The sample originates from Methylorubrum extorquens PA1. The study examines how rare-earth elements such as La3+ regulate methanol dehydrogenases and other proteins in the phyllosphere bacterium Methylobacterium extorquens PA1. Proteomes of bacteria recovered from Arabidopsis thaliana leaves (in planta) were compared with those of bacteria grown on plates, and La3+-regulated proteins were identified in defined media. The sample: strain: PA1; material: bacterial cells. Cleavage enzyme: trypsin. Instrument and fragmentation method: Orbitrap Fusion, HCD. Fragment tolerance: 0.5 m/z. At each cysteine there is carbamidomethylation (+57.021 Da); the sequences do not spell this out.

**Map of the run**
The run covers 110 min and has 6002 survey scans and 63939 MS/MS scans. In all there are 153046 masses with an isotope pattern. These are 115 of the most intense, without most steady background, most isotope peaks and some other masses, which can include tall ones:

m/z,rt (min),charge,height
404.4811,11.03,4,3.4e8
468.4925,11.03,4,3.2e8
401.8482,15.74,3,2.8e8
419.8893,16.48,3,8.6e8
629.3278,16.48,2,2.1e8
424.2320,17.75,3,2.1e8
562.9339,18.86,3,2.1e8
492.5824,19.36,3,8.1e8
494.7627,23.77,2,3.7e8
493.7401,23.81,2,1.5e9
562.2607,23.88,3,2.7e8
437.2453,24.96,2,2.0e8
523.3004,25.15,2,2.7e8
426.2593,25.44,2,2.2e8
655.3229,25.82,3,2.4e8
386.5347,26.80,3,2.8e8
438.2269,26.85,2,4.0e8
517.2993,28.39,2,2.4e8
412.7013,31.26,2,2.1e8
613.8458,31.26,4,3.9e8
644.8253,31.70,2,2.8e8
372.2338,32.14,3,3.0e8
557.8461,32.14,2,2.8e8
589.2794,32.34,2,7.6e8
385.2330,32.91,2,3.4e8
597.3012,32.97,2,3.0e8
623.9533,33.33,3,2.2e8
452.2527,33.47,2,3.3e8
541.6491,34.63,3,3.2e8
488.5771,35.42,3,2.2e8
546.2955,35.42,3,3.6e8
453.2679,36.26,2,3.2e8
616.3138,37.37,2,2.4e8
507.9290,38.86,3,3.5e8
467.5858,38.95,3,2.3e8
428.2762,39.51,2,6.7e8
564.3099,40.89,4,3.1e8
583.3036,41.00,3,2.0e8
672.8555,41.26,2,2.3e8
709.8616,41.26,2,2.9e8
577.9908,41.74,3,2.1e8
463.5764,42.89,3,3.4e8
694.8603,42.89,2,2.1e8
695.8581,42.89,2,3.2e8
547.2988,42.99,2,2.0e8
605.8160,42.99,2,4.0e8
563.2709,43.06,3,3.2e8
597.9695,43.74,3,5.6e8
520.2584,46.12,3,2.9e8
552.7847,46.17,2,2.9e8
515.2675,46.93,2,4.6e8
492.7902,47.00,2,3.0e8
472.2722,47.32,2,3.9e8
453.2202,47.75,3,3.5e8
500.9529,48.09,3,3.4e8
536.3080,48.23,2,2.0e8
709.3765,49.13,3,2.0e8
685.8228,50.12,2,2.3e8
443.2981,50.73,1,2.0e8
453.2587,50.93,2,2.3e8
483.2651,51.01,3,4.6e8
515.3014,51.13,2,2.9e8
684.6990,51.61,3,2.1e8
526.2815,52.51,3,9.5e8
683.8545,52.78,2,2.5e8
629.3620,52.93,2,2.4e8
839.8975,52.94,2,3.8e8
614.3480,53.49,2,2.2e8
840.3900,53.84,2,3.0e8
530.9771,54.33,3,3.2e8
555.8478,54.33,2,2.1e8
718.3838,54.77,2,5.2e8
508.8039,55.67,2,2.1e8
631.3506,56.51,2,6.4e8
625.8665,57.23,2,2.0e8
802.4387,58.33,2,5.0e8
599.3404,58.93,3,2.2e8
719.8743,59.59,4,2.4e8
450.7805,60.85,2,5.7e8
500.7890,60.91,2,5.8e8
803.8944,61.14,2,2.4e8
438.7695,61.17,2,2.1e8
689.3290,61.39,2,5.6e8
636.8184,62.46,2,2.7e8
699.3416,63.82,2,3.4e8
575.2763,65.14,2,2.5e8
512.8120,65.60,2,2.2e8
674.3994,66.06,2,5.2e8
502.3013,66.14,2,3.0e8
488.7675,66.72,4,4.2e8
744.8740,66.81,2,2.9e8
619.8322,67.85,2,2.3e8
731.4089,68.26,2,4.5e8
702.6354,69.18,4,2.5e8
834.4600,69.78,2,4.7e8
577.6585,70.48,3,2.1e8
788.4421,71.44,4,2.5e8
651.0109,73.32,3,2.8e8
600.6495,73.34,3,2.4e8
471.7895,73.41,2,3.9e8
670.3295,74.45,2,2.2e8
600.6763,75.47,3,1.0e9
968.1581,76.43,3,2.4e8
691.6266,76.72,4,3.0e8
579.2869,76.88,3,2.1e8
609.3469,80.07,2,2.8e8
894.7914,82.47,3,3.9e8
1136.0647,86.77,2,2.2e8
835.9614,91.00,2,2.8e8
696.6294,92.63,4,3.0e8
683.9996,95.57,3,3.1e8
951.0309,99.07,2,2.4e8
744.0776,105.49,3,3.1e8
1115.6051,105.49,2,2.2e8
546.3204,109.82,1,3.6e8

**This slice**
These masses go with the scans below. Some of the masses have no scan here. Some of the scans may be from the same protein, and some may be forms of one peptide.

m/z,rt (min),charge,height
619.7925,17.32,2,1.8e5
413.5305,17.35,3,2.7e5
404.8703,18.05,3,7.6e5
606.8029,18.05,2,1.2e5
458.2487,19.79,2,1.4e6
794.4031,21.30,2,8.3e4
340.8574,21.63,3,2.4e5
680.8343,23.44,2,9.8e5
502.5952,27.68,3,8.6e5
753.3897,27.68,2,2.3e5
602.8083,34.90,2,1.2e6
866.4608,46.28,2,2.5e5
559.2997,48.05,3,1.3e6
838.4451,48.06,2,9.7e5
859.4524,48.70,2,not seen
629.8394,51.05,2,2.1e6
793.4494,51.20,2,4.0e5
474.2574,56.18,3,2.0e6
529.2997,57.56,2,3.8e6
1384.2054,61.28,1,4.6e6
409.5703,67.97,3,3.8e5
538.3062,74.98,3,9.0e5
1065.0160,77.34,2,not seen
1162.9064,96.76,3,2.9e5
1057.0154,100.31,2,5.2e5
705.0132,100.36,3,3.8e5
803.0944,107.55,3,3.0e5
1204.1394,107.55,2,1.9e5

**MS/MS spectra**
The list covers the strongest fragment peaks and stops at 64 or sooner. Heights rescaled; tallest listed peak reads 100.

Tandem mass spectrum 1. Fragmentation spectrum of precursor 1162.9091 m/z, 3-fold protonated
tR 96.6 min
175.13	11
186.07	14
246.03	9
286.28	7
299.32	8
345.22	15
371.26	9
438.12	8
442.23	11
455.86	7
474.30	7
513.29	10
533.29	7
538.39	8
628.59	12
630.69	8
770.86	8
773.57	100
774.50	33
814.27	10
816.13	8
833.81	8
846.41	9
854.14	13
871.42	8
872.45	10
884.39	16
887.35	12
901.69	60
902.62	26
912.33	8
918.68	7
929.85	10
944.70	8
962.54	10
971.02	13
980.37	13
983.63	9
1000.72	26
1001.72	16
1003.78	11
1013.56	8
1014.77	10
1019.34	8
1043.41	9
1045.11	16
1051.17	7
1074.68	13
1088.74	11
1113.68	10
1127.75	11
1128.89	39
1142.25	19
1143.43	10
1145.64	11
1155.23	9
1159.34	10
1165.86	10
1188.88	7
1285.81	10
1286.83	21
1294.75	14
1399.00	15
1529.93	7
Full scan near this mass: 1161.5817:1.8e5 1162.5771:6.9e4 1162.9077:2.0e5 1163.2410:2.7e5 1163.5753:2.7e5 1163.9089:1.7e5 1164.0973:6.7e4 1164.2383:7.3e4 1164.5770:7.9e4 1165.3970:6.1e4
Assigned peaks: 175.13 -> y1 +R; 345.22 -> y3 +VA; 474.30 -> y4 +E; 773.57 -> y7 +PTT; 901.69 -> y8 +Q; 1000.72 -> y9 +V; 1113.68 -> y10 +L; 1285.81 -> y12 +GD; 1399.00 -> y13 +I; 1529.93 -> y14 +M; 816.13 -> y15 2+ +T; 186.07 -> b2 +GK; 299.32 -> b3 +L; 538.39 -> b6 +PAA; 1045.11 -> b20 2+; 983.63 -> y9-NH3; 774.50 -> y7 isotope; 902.62 -> y8 isotope; 1001.72 -> y9 isotope
Best hit: GKLPAATGGWNDCVESVNTMIGDLVQPTTEVAR, 99%
From: histidine kinase (KEC54_09565, A0AAX3WLS2, Methylorubrum extorquens)

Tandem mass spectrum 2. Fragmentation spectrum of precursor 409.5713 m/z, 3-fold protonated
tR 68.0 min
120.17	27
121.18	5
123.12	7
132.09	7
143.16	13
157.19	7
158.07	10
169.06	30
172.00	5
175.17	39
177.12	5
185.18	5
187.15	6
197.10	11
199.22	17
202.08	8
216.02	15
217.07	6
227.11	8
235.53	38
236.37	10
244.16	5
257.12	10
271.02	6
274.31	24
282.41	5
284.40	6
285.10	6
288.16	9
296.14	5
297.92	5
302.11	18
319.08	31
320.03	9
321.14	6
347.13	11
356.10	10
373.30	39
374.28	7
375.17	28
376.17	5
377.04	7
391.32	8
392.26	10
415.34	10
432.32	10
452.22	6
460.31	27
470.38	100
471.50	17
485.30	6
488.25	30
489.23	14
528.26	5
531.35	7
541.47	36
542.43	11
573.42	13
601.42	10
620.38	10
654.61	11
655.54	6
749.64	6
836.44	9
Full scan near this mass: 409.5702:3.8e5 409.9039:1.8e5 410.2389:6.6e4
Assigned peaks: none
Best hit: no reliable match

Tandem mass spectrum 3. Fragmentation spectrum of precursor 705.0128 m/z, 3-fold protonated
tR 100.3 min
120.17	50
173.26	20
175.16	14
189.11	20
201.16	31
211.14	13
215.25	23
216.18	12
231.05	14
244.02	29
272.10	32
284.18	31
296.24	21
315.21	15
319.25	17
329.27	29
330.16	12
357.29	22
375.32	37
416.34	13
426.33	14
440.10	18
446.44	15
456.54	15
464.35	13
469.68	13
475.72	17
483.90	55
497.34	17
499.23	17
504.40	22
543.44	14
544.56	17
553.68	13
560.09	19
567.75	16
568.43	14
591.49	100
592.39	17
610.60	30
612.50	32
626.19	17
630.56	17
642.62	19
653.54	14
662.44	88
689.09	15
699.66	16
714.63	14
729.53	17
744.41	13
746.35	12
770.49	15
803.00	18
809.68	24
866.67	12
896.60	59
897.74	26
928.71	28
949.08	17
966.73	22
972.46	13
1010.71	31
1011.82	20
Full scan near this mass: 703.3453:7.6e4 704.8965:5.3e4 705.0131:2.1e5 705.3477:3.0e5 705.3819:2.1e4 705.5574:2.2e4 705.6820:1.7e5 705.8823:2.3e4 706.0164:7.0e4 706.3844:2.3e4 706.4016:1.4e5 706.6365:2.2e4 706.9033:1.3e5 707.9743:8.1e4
Assigned peaks: 175.16 -> y1 +R; 375.32 -> y3 +VT; 504.40 -> y4 +E; 591.49 -> y5 +S; 296.24 -> y5 2+; 662.44 -> y6 +A; 809.68 -> y7 +F; 896.60 -> y8 +S; 1010.71 -> y9 +N; 189.11 -> b2 +ST; 416.34 -> b4 +IN; 284.18 -> b3-H2O; 729.53 -> b7-H2O; 543.44 -> b10-H2O 2+; 120.17 -> imm(F); 592.39 -> y5 isotope; 897.74 -> y8 isotope; 1011.82 -> y9 isotope
Best hit: STINTMVDQLNSFASEVTR, 99%
From: histidine kinase (KEC54_09565, A0AAX3WLS2, Methylorubrum extorquens)

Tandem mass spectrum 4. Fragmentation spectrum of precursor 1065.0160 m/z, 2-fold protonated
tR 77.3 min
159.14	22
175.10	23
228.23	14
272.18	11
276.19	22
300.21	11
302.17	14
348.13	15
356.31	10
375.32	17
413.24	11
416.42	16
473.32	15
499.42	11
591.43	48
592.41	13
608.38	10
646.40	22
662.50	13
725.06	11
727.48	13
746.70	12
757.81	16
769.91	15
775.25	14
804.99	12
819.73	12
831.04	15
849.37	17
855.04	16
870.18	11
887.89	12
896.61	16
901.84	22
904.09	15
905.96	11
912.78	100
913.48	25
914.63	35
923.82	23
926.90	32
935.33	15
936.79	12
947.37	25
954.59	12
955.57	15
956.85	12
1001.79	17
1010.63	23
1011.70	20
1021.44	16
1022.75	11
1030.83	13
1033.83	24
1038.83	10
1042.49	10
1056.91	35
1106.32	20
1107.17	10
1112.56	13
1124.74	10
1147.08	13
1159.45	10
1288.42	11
Against scan 3, this peptide measures about 16.00 Da heavier. Shared peaks include that scan's b4, y1, y3, y5, y6, y8 and y9.
Assigned peaks: 175.10 -> y1 +R; 276.19 -> y2 +T; 375.32 -> y3 +V; 591.43 -> y5 +SE; 662.50 -> y6 +A; 896.61 -> y8 +SF; 1010.63 -> y9 +N; 914.63 -> y16 2+; 302.17 -> b3 +STI; 416.42 -> b4 +N; 499.42 -> b5-H2O; 646.40 -> b6-H2O; 592.41 -> y5 isotope
Best hit: STINTM(ox)VDQLNSFASEVTR, 99%
From: histidine kinase (KEC54_09565, A0AAX3WLS2, Methylorubrum extorquens)

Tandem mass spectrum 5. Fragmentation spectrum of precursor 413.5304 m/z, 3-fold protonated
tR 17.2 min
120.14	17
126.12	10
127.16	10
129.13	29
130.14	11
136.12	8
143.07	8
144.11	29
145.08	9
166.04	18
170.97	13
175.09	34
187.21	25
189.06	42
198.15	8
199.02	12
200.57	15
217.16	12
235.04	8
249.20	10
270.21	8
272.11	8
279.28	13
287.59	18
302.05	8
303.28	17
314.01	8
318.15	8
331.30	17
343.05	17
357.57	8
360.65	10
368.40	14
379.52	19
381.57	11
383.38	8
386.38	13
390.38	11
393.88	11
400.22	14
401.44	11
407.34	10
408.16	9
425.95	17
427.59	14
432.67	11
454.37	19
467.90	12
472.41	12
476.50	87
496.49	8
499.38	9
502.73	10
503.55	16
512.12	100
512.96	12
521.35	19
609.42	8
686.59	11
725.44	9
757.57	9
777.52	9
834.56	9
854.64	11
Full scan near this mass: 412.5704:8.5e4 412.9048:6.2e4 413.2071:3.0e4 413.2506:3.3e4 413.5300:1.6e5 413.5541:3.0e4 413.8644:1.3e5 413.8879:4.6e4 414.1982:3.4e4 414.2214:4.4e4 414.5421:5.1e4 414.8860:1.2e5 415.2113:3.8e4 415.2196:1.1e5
Assigned peaks: 175.09 -> y1 +R; 331.30 -> y2 +R; 425.95 -> y6 2+; 476.50 -> y7 2+ +T; 512.12 -> y8 2+ +A; 217.16 -> b2 +DT; 390.38 -> b7 2+; 189.06 -> a2; 120.14 -> imm(F)
Best hit: DTATFENERR, 99%
From: MCP four helix bundle domain-containing protein (KEC54_12885, A0AAX3WQ60, Methylorubrum extorquens)

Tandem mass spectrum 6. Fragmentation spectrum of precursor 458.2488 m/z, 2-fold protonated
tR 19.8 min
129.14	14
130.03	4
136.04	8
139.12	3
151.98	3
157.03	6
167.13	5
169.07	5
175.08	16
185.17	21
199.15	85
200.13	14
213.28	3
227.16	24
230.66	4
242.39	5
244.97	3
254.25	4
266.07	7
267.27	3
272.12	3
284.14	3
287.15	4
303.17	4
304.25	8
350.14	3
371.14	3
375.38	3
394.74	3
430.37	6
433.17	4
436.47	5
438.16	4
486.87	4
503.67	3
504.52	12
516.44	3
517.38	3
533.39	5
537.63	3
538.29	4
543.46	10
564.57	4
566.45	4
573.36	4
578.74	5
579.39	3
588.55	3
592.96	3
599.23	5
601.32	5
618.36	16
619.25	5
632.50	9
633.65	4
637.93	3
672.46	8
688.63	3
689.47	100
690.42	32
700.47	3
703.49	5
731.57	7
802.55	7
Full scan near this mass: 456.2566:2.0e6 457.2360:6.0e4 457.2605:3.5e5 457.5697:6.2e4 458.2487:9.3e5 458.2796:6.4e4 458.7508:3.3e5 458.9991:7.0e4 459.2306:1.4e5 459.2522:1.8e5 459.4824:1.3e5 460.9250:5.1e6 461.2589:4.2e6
Assigned peaks: 175.08 -> y1 +R; 304.25 -> y2 +E; 433.17 -> y3 +E; 504.52 -> y4 +A; 618.36 -> y5 +N; 689.47 -> y6 +A; 802.55 -> y7 +I; 227.16 -> b2 +LI; 601.32 -> y5-NH3; 199.15 -> a2; 619.25 -> y5 isotope; 690.42 -> y6 isotope
Best hit: LIANAEER, 99%
From: MCP four helix bundle domain-containing protein (KEC54_12885, A0AAX3WQ60, Methylorubrum extorquens)

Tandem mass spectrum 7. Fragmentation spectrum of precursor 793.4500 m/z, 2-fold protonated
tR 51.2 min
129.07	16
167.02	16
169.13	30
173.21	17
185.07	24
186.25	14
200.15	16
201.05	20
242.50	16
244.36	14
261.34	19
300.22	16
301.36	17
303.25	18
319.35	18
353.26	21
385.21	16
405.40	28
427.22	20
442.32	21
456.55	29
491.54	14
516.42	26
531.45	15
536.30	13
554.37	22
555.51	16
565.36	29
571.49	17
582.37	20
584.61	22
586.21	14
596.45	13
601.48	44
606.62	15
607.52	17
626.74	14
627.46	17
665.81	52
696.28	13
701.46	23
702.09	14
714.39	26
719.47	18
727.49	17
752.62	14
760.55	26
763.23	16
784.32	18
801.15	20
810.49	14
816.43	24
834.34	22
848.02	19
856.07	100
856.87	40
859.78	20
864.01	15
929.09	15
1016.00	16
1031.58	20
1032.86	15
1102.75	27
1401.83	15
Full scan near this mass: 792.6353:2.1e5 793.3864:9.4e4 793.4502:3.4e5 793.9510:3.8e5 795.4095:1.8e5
Assigned peaks: 531.45 -> y5; 760.55 -> y7 +TK; 859.78 -> y8 +V; 1031.58 -> y10 +TA; 516.42 -> y10 2+; 1102.75 -> y11 +A; 601.48 -> y12 2+ +V; 665.81 -> y13 2+ +E; 1401.83 -> y14 +A; 701.46 -> y14 2+; 185.07 -> b2 +AI; 385.21 -> b4 +AE; 727.49 -> b8
Best hit: AIAEVATAVTKGDLAR, 99%
From: histidine kinase (KEC54_09565, A0AAX3WLS2, Methylorubrum extorquens)

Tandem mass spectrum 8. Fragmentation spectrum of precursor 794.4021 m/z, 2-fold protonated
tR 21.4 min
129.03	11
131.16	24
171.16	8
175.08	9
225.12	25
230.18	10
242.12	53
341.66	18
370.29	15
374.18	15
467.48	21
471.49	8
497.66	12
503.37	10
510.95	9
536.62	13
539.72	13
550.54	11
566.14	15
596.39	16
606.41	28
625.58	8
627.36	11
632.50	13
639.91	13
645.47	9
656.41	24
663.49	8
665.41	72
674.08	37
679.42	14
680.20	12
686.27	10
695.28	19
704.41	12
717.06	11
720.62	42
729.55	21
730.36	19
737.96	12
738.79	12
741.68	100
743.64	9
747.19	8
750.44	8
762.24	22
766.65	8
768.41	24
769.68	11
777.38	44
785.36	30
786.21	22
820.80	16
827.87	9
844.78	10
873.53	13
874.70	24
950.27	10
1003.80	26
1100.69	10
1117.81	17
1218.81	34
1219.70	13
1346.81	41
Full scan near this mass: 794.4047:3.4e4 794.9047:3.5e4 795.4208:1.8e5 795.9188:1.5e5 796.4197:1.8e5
Assigned peaks: 175.08 -> y1 +R; 503.37 -> y4 +EKA; 632.50 -> y5 +E; 874.70 -> y7 +EL; 1003.80 -> y8 +E; 1117.81 -> y9 +N; 1218.81 -> y10 +T; 1346.81 -> y11 +Q; 674.08 -> y11 2+; 737.96 -> y12 2+ +Q; 242.12 -> b2 +LQ; 370.29 -> b3 +Q; 471.49 -> b4 +T; 1100.69 -> y9-NH3; 785.36 -> precursor-H2O 2+; 1219.70 -> y10 isotope
Best hit: LQQTNEELEEKAR, 99%
From: histidine kinase (KEC54_09565, A0AAX3WLS2, Methylorubrum extorquens)

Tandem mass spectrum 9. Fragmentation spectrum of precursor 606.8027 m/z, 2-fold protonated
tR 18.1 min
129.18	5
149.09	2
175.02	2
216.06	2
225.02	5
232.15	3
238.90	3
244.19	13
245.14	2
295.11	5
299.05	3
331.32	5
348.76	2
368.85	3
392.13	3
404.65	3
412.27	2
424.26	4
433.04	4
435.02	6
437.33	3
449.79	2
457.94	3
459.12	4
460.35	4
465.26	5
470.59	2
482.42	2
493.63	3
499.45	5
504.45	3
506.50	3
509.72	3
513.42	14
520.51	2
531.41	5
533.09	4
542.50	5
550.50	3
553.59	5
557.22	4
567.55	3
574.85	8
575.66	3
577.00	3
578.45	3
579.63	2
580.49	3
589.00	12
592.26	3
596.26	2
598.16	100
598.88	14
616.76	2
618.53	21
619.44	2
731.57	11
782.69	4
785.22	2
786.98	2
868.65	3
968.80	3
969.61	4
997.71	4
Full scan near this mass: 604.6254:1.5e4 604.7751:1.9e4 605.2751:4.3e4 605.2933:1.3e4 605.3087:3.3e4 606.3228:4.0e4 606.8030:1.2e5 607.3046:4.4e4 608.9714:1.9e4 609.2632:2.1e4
Assigned peaks: 331.32 -> y3 +VGR; 460.35 -> y4 +E; 531.41 -> y5 +A; 618.53 -> y6 +S; 731.57 -> y7 +L; 868.65 -> y8 +H; 997.71 -> y9 +E; 482.42 -> b4; 513.42 -> y5-H2O; 465.26 -> b4-NH3; 578.45 -> b5-NH3; 598.16 -> precursor-H2O 2+; 619.44 -> y6 isotope
Best hit: QSEHLSAEVGR, 99%
From: MCP four helix bundle domain-containing protein (KEC54_12885, A0AAX3WQ60, Methylorubrum extorquens)

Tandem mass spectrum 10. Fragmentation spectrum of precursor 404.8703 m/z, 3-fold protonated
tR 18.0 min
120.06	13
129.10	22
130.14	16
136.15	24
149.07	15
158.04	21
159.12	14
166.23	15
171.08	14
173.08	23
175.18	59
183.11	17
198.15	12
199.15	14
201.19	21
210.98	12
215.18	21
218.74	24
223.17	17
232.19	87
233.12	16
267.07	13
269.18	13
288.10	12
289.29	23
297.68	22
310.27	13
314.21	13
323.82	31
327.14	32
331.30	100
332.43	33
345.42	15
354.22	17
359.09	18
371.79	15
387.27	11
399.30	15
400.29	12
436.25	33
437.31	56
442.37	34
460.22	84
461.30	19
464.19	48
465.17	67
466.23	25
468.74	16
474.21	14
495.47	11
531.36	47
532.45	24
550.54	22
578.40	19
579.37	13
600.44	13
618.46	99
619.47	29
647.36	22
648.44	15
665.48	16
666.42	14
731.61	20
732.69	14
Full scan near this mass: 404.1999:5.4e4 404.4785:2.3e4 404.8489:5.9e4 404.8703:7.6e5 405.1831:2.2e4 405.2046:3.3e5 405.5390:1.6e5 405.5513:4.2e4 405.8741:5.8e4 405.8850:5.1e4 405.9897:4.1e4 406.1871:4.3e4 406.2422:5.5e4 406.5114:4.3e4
Same neutral mass as scan 9, in a different charge state and at about the same time. The peaks in common include scan 9's y3, y4, y5 and y6.
Assigned peaks: 175.18 -> y1 +R; 232.19 -> y2 +G; 331.30 -> y3 +V; 460.22 -> y4 +E; 531.36 -> y5 +A; 618.46 -> y6 +S; 215.18 -> y2-NH3; 314.21 -> y3-NH3; 198.15 -> b2-H2O; 199.15 -> b2-NH3; 327.14 -> b3-H2O; 461.30 -> y4 isotope; 619.47 -> y6 isotope
Best hit: QSEHLSAEVGR, 99%
From: MCP four helix bundle domain-containing protein (KEC54_12885, A0AAX3WQ60, Methylorubrum extorquens)

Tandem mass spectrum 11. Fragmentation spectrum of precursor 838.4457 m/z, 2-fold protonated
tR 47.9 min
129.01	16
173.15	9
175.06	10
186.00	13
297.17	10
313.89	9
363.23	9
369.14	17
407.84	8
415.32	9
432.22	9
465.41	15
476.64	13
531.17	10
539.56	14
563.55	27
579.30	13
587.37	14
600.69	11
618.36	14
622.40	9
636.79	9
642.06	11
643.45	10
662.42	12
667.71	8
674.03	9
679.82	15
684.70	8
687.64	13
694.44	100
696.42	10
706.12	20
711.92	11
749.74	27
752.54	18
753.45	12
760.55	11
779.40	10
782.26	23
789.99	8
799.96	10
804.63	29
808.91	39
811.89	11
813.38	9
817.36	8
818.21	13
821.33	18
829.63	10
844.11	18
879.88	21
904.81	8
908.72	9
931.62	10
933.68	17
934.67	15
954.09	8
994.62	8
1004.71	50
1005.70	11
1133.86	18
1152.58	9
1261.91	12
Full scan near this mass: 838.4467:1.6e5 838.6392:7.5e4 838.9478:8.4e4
Assigned peaks: 363.23 -> y3 +TSR; 563.55 -> y5 +SL; 804.63 -> y7 +QL; 933.68 -> y8 +E; 1004.71 -> y9 +A; 1261.91 -> y11 +EK; 752.54 -> y13 2+ +LE; 173.15 -> b2 +TA; 415.32 -> b4 +LE; 829.63 -> precursor-H2O 2+; 1005.70 -> y9 isotope
Best hit: TALEEKAEQLSLTSR, 99%
From: histidine kinase (KEC54_09565, A0AAX3WLS2, Methylorubrum extorquens)

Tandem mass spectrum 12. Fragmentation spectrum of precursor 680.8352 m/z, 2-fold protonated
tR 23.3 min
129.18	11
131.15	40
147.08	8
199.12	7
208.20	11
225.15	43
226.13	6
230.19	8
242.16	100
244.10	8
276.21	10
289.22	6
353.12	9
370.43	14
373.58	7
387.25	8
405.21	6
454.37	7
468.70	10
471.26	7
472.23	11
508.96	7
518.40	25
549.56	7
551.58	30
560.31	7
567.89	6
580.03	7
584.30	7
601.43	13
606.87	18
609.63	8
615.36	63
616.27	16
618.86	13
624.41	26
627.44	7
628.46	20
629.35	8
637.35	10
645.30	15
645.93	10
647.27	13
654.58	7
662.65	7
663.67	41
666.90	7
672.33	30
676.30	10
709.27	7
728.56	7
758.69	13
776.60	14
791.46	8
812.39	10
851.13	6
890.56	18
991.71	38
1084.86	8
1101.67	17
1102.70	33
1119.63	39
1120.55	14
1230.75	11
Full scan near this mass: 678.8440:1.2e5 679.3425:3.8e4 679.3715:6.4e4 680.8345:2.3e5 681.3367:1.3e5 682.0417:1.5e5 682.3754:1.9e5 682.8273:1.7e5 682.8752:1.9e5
Relative to scan 8, this peptide measures about 227.13 Da lighter. The peaks in common include scan 8's b2, b3 and b4. Moved by the same mass: scan 8's y4 to 276.21 (y2 here), y5 to 405.21 (y3 here), y7 to 647.27 (y5 here), y8 to 776.60 (y6 here), y9 to 890.56 (y7 here).
Assigned peaks: 147.08 -> y1 +K; 276.21 -> y2 +E; 405.21 -> y3 +E; 518.40 -> y4 +L; 647.27 -> y5 +E; 776.60 -> y6 +E; 890.56 -> y7 +N; 991.71 -> y8 +T; 1119.63 -> y9 +Q; 560.31 -> y9 2+; 624.41 -> y10 2+ +Q; 242.16 -> b2 +LQ; 370.43 -> b3 +Q; 471.26 -> b4 +T; 129.18 -> y1-H2O; 387.25 -> y3-H2O; 1101.67 -> y9-H2O; 551.58 -> y9-H2O 2+; 1230.75 -> y10-NH3; 225.15 -> b2-NH3; 353.12 -> b3-NH3; 454.37 -> b4-NH3; 1120.55 -> y9 isotope
Best hit: LQQTNEELEEK, 99%
From: histidine kinase (KEC54_09565, A0AAX3WLS2, Methylorubrum extorquens)

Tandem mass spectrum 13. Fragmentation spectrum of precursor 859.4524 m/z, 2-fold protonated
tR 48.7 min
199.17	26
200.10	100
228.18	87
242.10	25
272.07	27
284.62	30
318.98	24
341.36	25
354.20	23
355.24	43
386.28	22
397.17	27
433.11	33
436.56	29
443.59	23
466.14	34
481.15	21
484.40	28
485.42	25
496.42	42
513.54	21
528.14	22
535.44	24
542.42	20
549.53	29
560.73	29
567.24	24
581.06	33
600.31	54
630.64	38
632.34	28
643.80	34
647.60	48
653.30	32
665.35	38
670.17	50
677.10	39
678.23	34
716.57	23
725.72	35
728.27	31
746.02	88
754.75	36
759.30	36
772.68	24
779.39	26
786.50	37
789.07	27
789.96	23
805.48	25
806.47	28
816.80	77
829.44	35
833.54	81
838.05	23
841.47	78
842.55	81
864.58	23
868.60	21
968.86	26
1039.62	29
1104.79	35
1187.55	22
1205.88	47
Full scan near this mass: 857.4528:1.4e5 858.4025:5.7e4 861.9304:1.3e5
Assigned peaks: 647.60 -> y6; 833.54 -> y8 +AN(deam); 1104.79 -> y11 +TAV; 1205.88 -> y12 +T; 653.30 -> y13 2+ +V; 746.02 -> y15 2+ +AD; 228.18 -> b2 +NI; 513.54 -> b5 +ADV; 786.50 -> b8 +TTA; 397.17 -> b4-NH3; 496.42 -> b5-NH3; 868.60 -> b9-NH3; 200.10 -> a2; 386.28 -> a4
Best hit: NIADVTTAVAN(deam)GDLSKK, 60%
From: histidine kinase (KEC54_09565, A0AAX3WLS2, Methylorubrum extorquens), if the peptide is right

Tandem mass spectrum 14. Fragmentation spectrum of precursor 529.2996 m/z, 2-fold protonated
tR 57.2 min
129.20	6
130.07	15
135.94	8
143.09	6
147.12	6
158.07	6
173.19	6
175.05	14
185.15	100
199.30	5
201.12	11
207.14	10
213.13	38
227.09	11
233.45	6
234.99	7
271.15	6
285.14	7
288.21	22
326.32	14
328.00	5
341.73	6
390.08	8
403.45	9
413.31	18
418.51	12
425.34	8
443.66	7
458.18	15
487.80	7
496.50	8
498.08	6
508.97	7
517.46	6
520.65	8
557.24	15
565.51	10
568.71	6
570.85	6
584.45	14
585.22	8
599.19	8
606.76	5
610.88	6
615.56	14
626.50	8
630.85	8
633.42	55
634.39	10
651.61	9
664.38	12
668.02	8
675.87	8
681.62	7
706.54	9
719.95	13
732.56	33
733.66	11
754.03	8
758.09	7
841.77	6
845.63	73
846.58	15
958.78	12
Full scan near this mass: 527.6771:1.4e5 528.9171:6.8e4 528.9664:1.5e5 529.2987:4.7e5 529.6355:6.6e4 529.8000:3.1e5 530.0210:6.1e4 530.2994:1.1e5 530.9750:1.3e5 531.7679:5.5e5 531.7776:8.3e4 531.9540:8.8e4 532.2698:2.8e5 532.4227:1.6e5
Assigned peaks: 175.05 -> y1 +R; 288.21 -> y2 +L; 403.45 -> y3 +D; 633.42 -> y5 +DD; 732.56 -> y6 +V; 845.63 -> y7 +L; 958.78 -> y8 +I; 213.13 -> b2 +VI; 326.32 -> b3 +L; 425.34 -> b4 +V; 185.15 -> a2; 520.65 -> precursor-H2O 2+; 634.39 -> y5 isotope; 733.66 -> y6 isotope; 846.58 -> y7 isotope
Best hit: VILVDDDLR, 99%
From: histidine kinase (KEC54_09565, A0AAX3WLS2, Methylorubrum extorquens)

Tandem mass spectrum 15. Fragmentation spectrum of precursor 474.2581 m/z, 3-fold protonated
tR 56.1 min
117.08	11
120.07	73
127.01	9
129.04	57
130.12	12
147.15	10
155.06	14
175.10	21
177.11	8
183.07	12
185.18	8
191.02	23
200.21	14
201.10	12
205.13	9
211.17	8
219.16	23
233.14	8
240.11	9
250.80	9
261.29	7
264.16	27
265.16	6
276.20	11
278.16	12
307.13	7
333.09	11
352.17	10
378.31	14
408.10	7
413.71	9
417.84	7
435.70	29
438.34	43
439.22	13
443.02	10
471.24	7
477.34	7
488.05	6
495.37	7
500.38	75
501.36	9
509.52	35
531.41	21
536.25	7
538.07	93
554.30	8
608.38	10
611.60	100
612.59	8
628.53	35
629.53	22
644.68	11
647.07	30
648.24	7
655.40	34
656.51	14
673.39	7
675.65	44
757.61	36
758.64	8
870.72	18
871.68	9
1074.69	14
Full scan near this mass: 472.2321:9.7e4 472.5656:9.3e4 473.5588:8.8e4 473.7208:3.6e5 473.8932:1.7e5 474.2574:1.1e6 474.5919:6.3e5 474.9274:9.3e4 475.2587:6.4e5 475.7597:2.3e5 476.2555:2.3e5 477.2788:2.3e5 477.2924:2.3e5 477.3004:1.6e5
Assigned peaks: 175.10 -> y1 +R; 500.38 -> y4 +PVE; 250.80 -> y4 2+; 628.53 -> y5 +K; 757.61 -> y6 +E; 870.72 -> y7 +L; 435.70 -> y7 2+; 509.52 -> y8 2+ +F; 1074.69 -> y9 +G; 538.07 -> y9 2+; 611.60 -> y10 2+ +F; 408.10 -> y10 3+; 647.07 -> y11 2+ +A; 675.65 -> y12 2+ +G; 129.04 -> b2 +AG; 200.21 -> b3 +A; 276.20 -> b6 2+ +FGF; 333.09 -> b7 2+ +L; 120.07 -> imm(F); 501.36 -> y4 isotope; 758.64 -> y6 isotope; 871.68 -> y7 isotope
Best hit: AGAFGFLEKPVER, 99%
From: histidine kinase (KEC54_09565, A0AAX3WLS2, Methylorubrum extorquens)

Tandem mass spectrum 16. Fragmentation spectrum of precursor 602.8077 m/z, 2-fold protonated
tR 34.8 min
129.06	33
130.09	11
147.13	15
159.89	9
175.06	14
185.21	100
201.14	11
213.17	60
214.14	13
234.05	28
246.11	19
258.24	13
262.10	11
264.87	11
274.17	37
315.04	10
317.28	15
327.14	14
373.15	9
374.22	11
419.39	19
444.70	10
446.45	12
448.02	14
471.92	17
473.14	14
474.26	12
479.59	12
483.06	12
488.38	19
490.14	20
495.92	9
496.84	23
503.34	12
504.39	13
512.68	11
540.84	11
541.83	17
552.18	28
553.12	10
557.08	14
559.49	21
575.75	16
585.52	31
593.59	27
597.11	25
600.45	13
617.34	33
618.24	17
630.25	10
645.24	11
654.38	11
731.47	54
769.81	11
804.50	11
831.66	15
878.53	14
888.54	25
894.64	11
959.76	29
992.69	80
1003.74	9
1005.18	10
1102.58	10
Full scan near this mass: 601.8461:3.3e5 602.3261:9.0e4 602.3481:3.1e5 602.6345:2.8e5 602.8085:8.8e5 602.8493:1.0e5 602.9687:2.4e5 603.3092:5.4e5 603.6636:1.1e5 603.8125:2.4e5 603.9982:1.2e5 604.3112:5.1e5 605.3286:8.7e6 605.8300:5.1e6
Assigned peaks: 175.06 -> y1 +R; 246.11 -> y2 +A; 317.28 -> y3 +A; 374.22 -> y4 +G; 503.34 -> y5 +E; 617.34 -> y6 +N; 731.47 -> y7 +N; 878.53 -> y8 +F; 992.69 -> y9 +N; 496.84 -> y9 2+; 213.17 -> b2 +LV; 327.14 -> b3 +N; 831.66 -> b7; 888.54 -> b8 +G; 959.76 -> b9 +A; 185.21 -> a2; 446.45 -> a4; 618.24 -> y6 isotope
Best hit: LVNFNNEGAAR, 99%
From: MCP four helix bundle domain-containing protein (KEC54_12885, A0AAX3WQ60, Methylorubrum extorquens)

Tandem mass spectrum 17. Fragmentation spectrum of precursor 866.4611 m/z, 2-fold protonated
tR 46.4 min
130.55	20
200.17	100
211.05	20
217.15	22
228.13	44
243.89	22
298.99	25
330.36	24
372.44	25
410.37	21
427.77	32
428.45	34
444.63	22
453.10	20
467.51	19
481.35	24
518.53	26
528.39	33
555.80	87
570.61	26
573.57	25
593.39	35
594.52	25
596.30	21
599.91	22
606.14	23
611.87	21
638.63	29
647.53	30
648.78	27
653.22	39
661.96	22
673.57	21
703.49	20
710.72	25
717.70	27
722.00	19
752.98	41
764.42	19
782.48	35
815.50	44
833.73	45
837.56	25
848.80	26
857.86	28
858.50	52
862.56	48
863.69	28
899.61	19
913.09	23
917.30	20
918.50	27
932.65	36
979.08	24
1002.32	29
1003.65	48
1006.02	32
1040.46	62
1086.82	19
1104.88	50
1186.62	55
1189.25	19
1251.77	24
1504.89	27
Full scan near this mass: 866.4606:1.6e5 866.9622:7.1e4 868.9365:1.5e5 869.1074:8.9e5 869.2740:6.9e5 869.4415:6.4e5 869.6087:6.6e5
Assigned peaks: 647.53 -> y6; 833.73 -> y8 +AN(deam); 932.65 -> y9 +V; 1003.65 -> y10 +A; 1104.88 -> y11 +T; 653.22 -> y13 2+ +VT; 717.70 -> y14 2+ +E; 1504.89 -> y15 +A; 752.98 -> y15 2+; 228.13 -> b2 +NI; 428.45 -> b4 +AE; 899.61 -> b9; 211.05 -> b2-NH3; 410.37 -> b4-H2O; 782.48 -> b8-H2O; 200.17 -> a2; 857.86 -> precursor-H2O 2+
Best hit: NIAEVTTAVAN(deam)GDLSKK, 90%
From: histidine kinase (KEC54_09565, A0AAX3WLS2, Methylorubrum extorquens)

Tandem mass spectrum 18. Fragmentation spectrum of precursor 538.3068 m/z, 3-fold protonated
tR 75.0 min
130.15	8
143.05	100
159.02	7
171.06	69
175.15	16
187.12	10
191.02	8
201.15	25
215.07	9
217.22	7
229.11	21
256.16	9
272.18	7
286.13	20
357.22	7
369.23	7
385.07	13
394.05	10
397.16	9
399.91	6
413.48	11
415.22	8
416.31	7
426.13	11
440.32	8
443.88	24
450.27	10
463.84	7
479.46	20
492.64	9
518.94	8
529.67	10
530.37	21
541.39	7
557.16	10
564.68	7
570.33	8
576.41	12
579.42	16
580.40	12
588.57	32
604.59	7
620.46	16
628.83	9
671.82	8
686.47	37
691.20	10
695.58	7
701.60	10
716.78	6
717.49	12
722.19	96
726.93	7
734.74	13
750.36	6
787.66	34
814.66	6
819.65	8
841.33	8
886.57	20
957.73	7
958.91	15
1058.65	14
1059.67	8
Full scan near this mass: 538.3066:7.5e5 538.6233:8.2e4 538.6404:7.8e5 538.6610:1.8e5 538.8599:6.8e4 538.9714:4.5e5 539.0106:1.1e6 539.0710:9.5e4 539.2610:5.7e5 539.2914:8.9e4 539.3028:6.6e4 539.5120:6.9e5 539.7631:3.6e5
Assigned peaks: 175.15 -> y1 +R; 588.57 -> y5; 787.66 -> y7 +AQ; 886.57 -> y8 +V; 443.88 -> y8 2+; 957.73 -> y9 +A; 479.46 -> y9 2+; 1058.65 -> y10 +T; 529.67 -> y10 2+; 579.42 -> y11 2+ +V; 628.83 -> y12 2+ +V; 686.47 -> y13 2+ +D; 722.19 -> y14 2+ +A; 171.06 -> b2 +GI; 357.22 -> b4 +AD; 440.32 -> b10-H2O 2+; 143.05 -> a2; 570.33 -> y5-H2O or y11-H2O 2+; 1059.67 -> y10 isotope
Best hit: GIADVVTAVAQGDLKR, 99%
From: histidine kinase (KEC54_09565, A0AAX3WLS2, Methylorubrum extorquens)

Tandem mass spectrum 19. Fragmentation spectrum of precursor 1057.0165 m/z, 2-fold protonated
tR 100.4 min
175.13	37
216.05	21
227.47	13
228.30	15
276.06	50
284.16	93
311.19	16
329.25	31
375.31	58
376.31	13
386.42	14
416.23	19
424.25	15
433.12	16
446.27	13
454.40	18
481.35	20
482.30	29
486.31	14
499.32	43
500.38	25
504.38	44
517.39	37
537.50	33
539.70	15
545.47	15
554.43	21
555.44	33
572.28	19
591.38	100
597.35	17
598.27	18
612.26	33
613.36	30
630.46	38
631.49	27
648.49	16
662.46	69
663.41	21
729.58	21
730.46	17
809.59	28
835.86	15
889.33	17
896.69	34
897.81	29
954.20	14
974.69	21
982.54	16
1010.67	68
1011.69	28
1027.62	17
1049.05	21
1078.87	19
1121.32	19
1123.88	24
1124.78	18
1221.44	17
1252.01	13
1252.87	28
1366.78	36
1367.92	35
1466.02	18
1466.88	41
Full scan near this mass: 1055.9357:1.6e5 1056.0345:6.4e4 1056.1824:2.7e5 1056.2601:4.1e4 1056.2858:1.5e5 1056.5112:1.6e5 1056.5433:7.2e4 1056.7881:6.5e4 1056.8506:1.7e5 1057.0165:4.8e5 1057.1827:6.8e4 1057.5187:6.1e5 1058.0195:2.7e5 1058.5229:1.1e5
The same neutral mass as scan 3, at another charge and at about the same time. Shared peaks include that scan's y1, y3, y4, y5, y6, y7, y8 and y9.
Assigned peaks: 175.13 -> y1 +R; 375.31 -> y3 +VT; 504.38 -> y4 +E; 591.38 -> y5 +S; 662.46 -> y6 +A; 809.59 -> y7 +F; 896.69 -> y8 +S; 1010.67 -> y9 +N; 1366.78 -> y12 +DQL; 416.23 -> b4; 517.39 -> b5 +T; 648.49 -> b6 +M; 486.31 -> y4-H2O; 954.20 -> y17-H2O 2+; 499.32 -> b5-H2O; 630.46 -> b6-H2O; 729.58 -> b7-H2O; 376.31 -> y3 isotope; 663.41 -> y6 isotope; 1011.69 -> y9 isotope; 1367.92 -> y12 isotope
Best hit: STINTMVDQLNSFASEVTR, 99%
From: histidine kinase (KEC54_09565, A0AAX3WLS2, Methylorubrum extorquens)

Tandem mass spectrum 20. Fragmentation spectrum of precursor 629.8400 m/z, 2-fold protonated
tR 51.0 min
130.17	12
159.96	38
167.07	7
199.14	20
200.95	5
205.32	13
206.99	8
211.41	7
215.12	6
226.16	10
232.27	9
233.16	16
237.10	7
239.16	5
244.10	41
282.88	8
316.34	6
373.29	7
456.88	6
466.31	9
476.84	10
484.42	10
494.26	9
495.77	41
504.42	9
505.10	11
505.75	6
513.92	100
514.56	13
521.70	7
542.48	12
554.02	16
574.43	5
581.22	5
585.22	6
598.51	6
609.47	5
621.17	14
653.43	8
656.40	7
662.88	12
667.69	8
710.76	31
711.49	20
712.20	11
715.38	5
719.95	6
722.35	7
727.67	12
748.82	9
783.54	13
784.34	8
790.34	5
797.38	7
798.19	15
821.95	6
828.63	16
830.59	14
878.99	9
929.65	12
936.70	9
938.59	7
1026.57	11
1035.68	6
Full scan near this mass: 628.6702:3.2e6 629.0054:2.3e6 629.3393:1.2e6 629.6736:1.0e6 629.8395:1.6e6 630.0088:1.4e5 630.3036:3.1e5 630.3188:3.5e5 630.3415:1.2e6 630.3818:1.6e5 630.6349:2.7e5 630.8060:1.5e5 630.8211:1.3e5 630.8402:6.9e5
Assigned peaks: 244.10 -> y2 +PK; 373.29 -> y3 +E; 727.67 -> y6 +LQL; 828.63 -> y7 +T; 929.65 -> y8 +T; 1026.57 -> y9 +P; 513.92 -> y9 2+; 233.16 -> b2 +MT; 130.17 -> y1-NH3; 226.16 -> y2-H2O; 215.12 -> b2-H2O; 205.32 -> a2; 621.17 -> precursor-H2O 2+
Best hit: MTPTTLQLEPK, 99%
From: histidine kinase (KEC54_09565, A0AAX3WLS2, Methylorubrum extorquens)

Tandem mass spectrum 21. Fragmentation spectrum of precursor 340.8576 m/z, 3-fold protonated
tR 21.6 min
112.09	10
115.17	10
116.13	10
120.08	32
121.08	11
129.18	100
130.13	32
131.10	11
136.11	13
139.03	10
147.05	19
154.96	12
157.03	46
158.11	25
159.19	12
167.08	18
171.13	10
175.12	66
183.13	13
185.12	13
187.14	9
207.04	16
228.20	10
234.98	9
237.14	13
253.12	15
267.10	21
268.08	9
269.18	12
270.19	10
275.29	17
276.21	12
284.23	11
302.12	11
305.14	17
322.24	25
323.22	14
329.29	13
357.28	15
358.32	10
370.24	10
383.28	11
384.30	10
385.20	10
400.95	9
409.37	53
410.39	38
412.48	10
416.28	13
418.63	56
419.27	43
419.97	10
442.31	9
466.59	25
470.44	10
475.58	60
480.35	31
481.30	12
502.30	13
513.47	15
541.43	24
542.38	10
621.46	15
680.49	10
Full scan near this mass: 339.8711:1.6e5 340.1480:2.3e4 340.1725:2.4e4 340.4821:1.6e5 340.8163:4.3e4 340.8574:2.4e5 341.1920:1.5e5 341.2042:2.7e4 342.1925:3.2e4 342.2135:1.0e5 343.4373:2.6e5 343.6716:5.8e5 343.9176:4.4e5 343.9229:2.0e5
Assigned peaks: 175.12 -> y1 +R; 322.24 -> y2 +F; 409.37 -> y3 +S; 480.35 -> y4 +A; 680.49 -> y6 +AE; 418.63 -> y7 2+ +R; 475.58 -> y8 2+ +I; 185.12 -> b2 +AI; 541.43 -> b5 +RAE; 305.14 -> y5 2+ or y2-NH3; 120.08 -> imm(F); 481.30 -> y4 isotope; 542.38 -> b5 isotope
Best hit: AIRAEASFR, 98%
From: histidine kinase (KEC54_09565, A0AAX3WLS2, Methylorubrum extorquens)

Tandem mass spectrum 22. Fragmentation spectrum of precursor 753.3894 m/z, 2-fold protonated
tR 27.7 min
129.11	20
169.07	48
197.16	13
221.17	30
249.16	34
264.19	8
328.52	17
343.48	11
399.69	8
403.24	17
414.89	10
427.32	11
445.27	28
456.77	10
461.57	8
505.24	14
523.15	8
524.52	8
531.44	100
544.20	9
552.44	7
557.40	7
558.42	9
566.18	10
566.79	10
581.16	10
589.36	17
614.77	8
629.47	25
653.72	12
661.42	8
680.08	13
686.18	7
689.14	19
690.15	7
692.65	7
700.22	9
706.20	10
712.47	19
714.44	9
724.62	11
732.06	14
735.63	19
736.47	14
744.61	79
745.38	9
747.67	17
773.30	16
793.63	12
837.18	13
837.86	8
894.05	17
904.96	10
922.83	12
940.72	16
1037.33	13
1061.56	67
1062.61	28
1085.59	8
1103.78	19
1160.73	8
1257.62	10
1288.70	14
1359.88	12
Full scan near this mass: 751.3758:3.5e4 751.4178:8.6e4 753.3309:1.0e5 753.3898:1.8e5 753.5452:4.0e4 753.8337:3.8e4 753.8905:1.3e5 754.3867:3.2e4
Assigned peaks: 403.24 -> y4; 793.63 -> y7 +NIY; 589.36 -> y10 2+ +RVE; 653.72 -> y12 2+ +AG; 689.14 -> y13 2+ +A; 940.72 -> b9; 1103.78 -> b10 +Y; 552.44 -> b10 2+; 1160.73 -> b11 +G; 1288.70 -> b12 +Q; 1359.88 -> b13 +A; 661.42 -> y6-H2O; 1085.59 -> b10-H2O; 566.18 -> y5 or b6-H2O; 922.83 -> y8 or b9-H2O; 744.61 -> precursor-H2O 2+
Best hit: EAAGRVENIYGQAK, 99%
From: CsbD family protein (KEC54_14145, A0A1P8QU50, Methylorubrum extorquens)

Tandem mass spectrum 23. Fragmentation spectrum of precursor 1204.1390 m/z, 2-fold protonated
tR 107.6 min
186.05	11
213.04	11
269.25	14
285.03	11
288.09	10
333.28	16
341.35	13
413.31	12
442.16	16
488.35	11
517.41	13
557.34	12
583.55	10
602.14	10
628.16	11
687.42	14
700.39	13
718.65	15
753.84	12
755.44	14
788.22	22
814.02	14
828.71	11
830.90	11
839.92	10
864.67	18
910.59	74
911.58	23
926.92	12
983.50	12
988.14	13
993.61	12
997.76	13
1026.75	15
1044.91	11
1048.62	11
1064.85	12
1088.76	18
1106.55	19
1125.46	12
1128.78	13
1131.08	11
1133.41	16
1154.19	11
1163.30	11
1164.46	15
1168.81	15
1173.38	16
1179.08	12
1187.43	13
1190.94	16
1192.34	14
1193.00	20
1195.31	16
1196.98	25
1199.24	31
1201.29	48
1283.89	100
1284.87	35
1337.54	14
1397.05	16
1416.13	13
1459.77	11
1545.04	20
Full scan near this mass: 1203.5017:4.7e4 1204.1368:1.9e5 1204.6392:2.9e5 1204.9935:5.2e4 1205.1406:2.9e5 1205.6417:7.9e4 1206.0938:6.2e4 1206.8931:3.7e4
Assigned peaks: 333.28 -> y3 +TGR; 517.41 -> y5 +AL; 910.59 -> y9; 1283.89 -> y12 +PFE; 1397.05 -> y13 +L; 864.67 -> b9; 1168.81 -> y11-H2O; 993.61 -> b10-H2O; 1195.31 -> precursor-H2O 2+; 911.58 -> y9 isotope; 1284.87 -> y12 isotope
Best hit: VGTGSTFTLFLPFEPPAQALTGR, 90%
From: histidine kinase (KEC54_09565, A0AAX3WLS2, Methylorubrum extorquens)

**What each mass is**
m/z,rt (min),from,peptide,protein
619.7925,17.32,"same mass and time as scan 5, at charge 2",DTATFENERR,MCP four helix bundle domain-containing protein (A0AAX3WQ60)
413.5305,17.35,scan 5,DTATFENERR,MCP four helix bundle domain-containing protein (A0AAX3WQ60)
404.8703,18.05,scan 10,QSEHLSAEVGR,MCP four helix bundle domain-containing protein (A0AAX3WQ60)
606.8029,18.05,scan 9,QSEHLSAEVGR,MCP four helix bundle domain-containing protein (A0AAX3WQ60)
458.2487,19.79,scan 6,LIANAEER,MCP four helix bundle domain-containing protein (A0AAX3WQ60)
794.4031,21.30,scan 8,LQQTNEELEEKAR,histidine kinase (A0AAX3WLS2)
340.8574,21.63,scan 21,AIRAEASFR,histidine kinase (A0AAX3WLS2)
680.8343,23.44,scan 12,LQQTNEELEEK,histidine kinase (A0AAX3WLS2)
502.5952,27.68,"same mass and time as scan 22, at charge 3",EAAGRVENIYGQAK,CsbD family protein (A0A1P8QU50)
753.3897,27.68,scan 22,EAAGRVENIYGQAK,CsbD family protein (A0A1P8QU50)
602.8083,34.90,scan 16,LVNFNNEGAAR,MCP four helix bundle domain-containing protein (A0AAX3WQ60)
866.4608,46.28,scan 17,NIAEVTTAVAN(deam)GDLSKK,histidine kinase (A0AAX3WLS2)
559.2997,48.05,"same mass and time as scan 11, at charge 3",TALEEKAEQLSLTSR,histidine kinase (A0AAX3WLS2)
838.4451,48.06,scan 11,TALEEKAEQLSLTSR,histidine kinase (A0AAX3WLS2)
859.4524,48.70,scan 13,NIADVTTAVAN(deam)GDLSKK (uncertain),"histidine kinase (A0AAX3WLS2), if the peptide is right"
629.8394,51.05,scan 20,MTPTTLQLEPK,histidine kinase (A0AAX3WLS2)
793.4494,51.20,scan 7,AIAEVATAVTKGDLAR,histidine kinase (A0AAX3WLS2)
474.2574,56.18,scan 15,AGAFGFLEKPVER,histidine kinase (A0AAX3WLS2)
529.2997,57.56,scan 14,VILVDDDLR,histidine kinase (A0AAX3WLS2)
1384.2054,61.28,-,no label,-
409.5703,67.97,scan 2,no label,-
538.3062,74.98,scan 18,GIADVVTAVAQGDLKR,histidine kinase (A0AAX3WLS2)
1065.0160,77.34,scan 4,STINTM(ox)VDQLNSFASEVTR,histidine kinase (A0AAX3WLS2)
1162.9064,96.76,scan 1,GKLPAATGGWNDCVESVNTMIGDLVQPTTEVAR,histidine kinase (A0AAX3WLS2)
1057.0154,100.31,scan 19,STINTMVDQLNSFASEVTR,histidine kinase (A0AAX3WLS2)
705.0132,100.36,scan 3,STINTMVDQLNSFASEVTR,histidine kinase (A0AAX3WLS2)
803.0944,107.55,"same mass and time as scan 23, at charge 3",VGTGSTFTLFLPFEPPAQALTGR,histidine kinase (A0AAX3WLS2)
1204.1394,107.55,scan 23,VGTGSTFTLFLPFEPPAQALTGR,histidine kinase (A0AAX3WLS2)

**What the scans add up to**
- Scans 1, 3, 4, 7, 8, 11, 12, 14, 15, 17, 18, 19, 20, 21 and 23: 13 peptides of histidine kinase (KEC54_09565, A0AAX3WLS2, Methylorubrum extorquens). These scans cover residues 1-11, 75-107, 201-217, 231-249, 845-860, 937-952, 1199-1211, 1232-1246, 1467-1489, 1619-1631, 1796-1804 and 1859-1867 of its 1937 residues. Scan 13 may belong here too.
- Scans 5, 6, 9, 10 and 16: 4 peptides of MCP four helix bundle domain-containing protein (KEC54_12885, A0AAX3WQ60, Methylorubrum extorquens). These scans cover residues 105-112, 121-130, 166-176 and 544-554 of its 562 residues.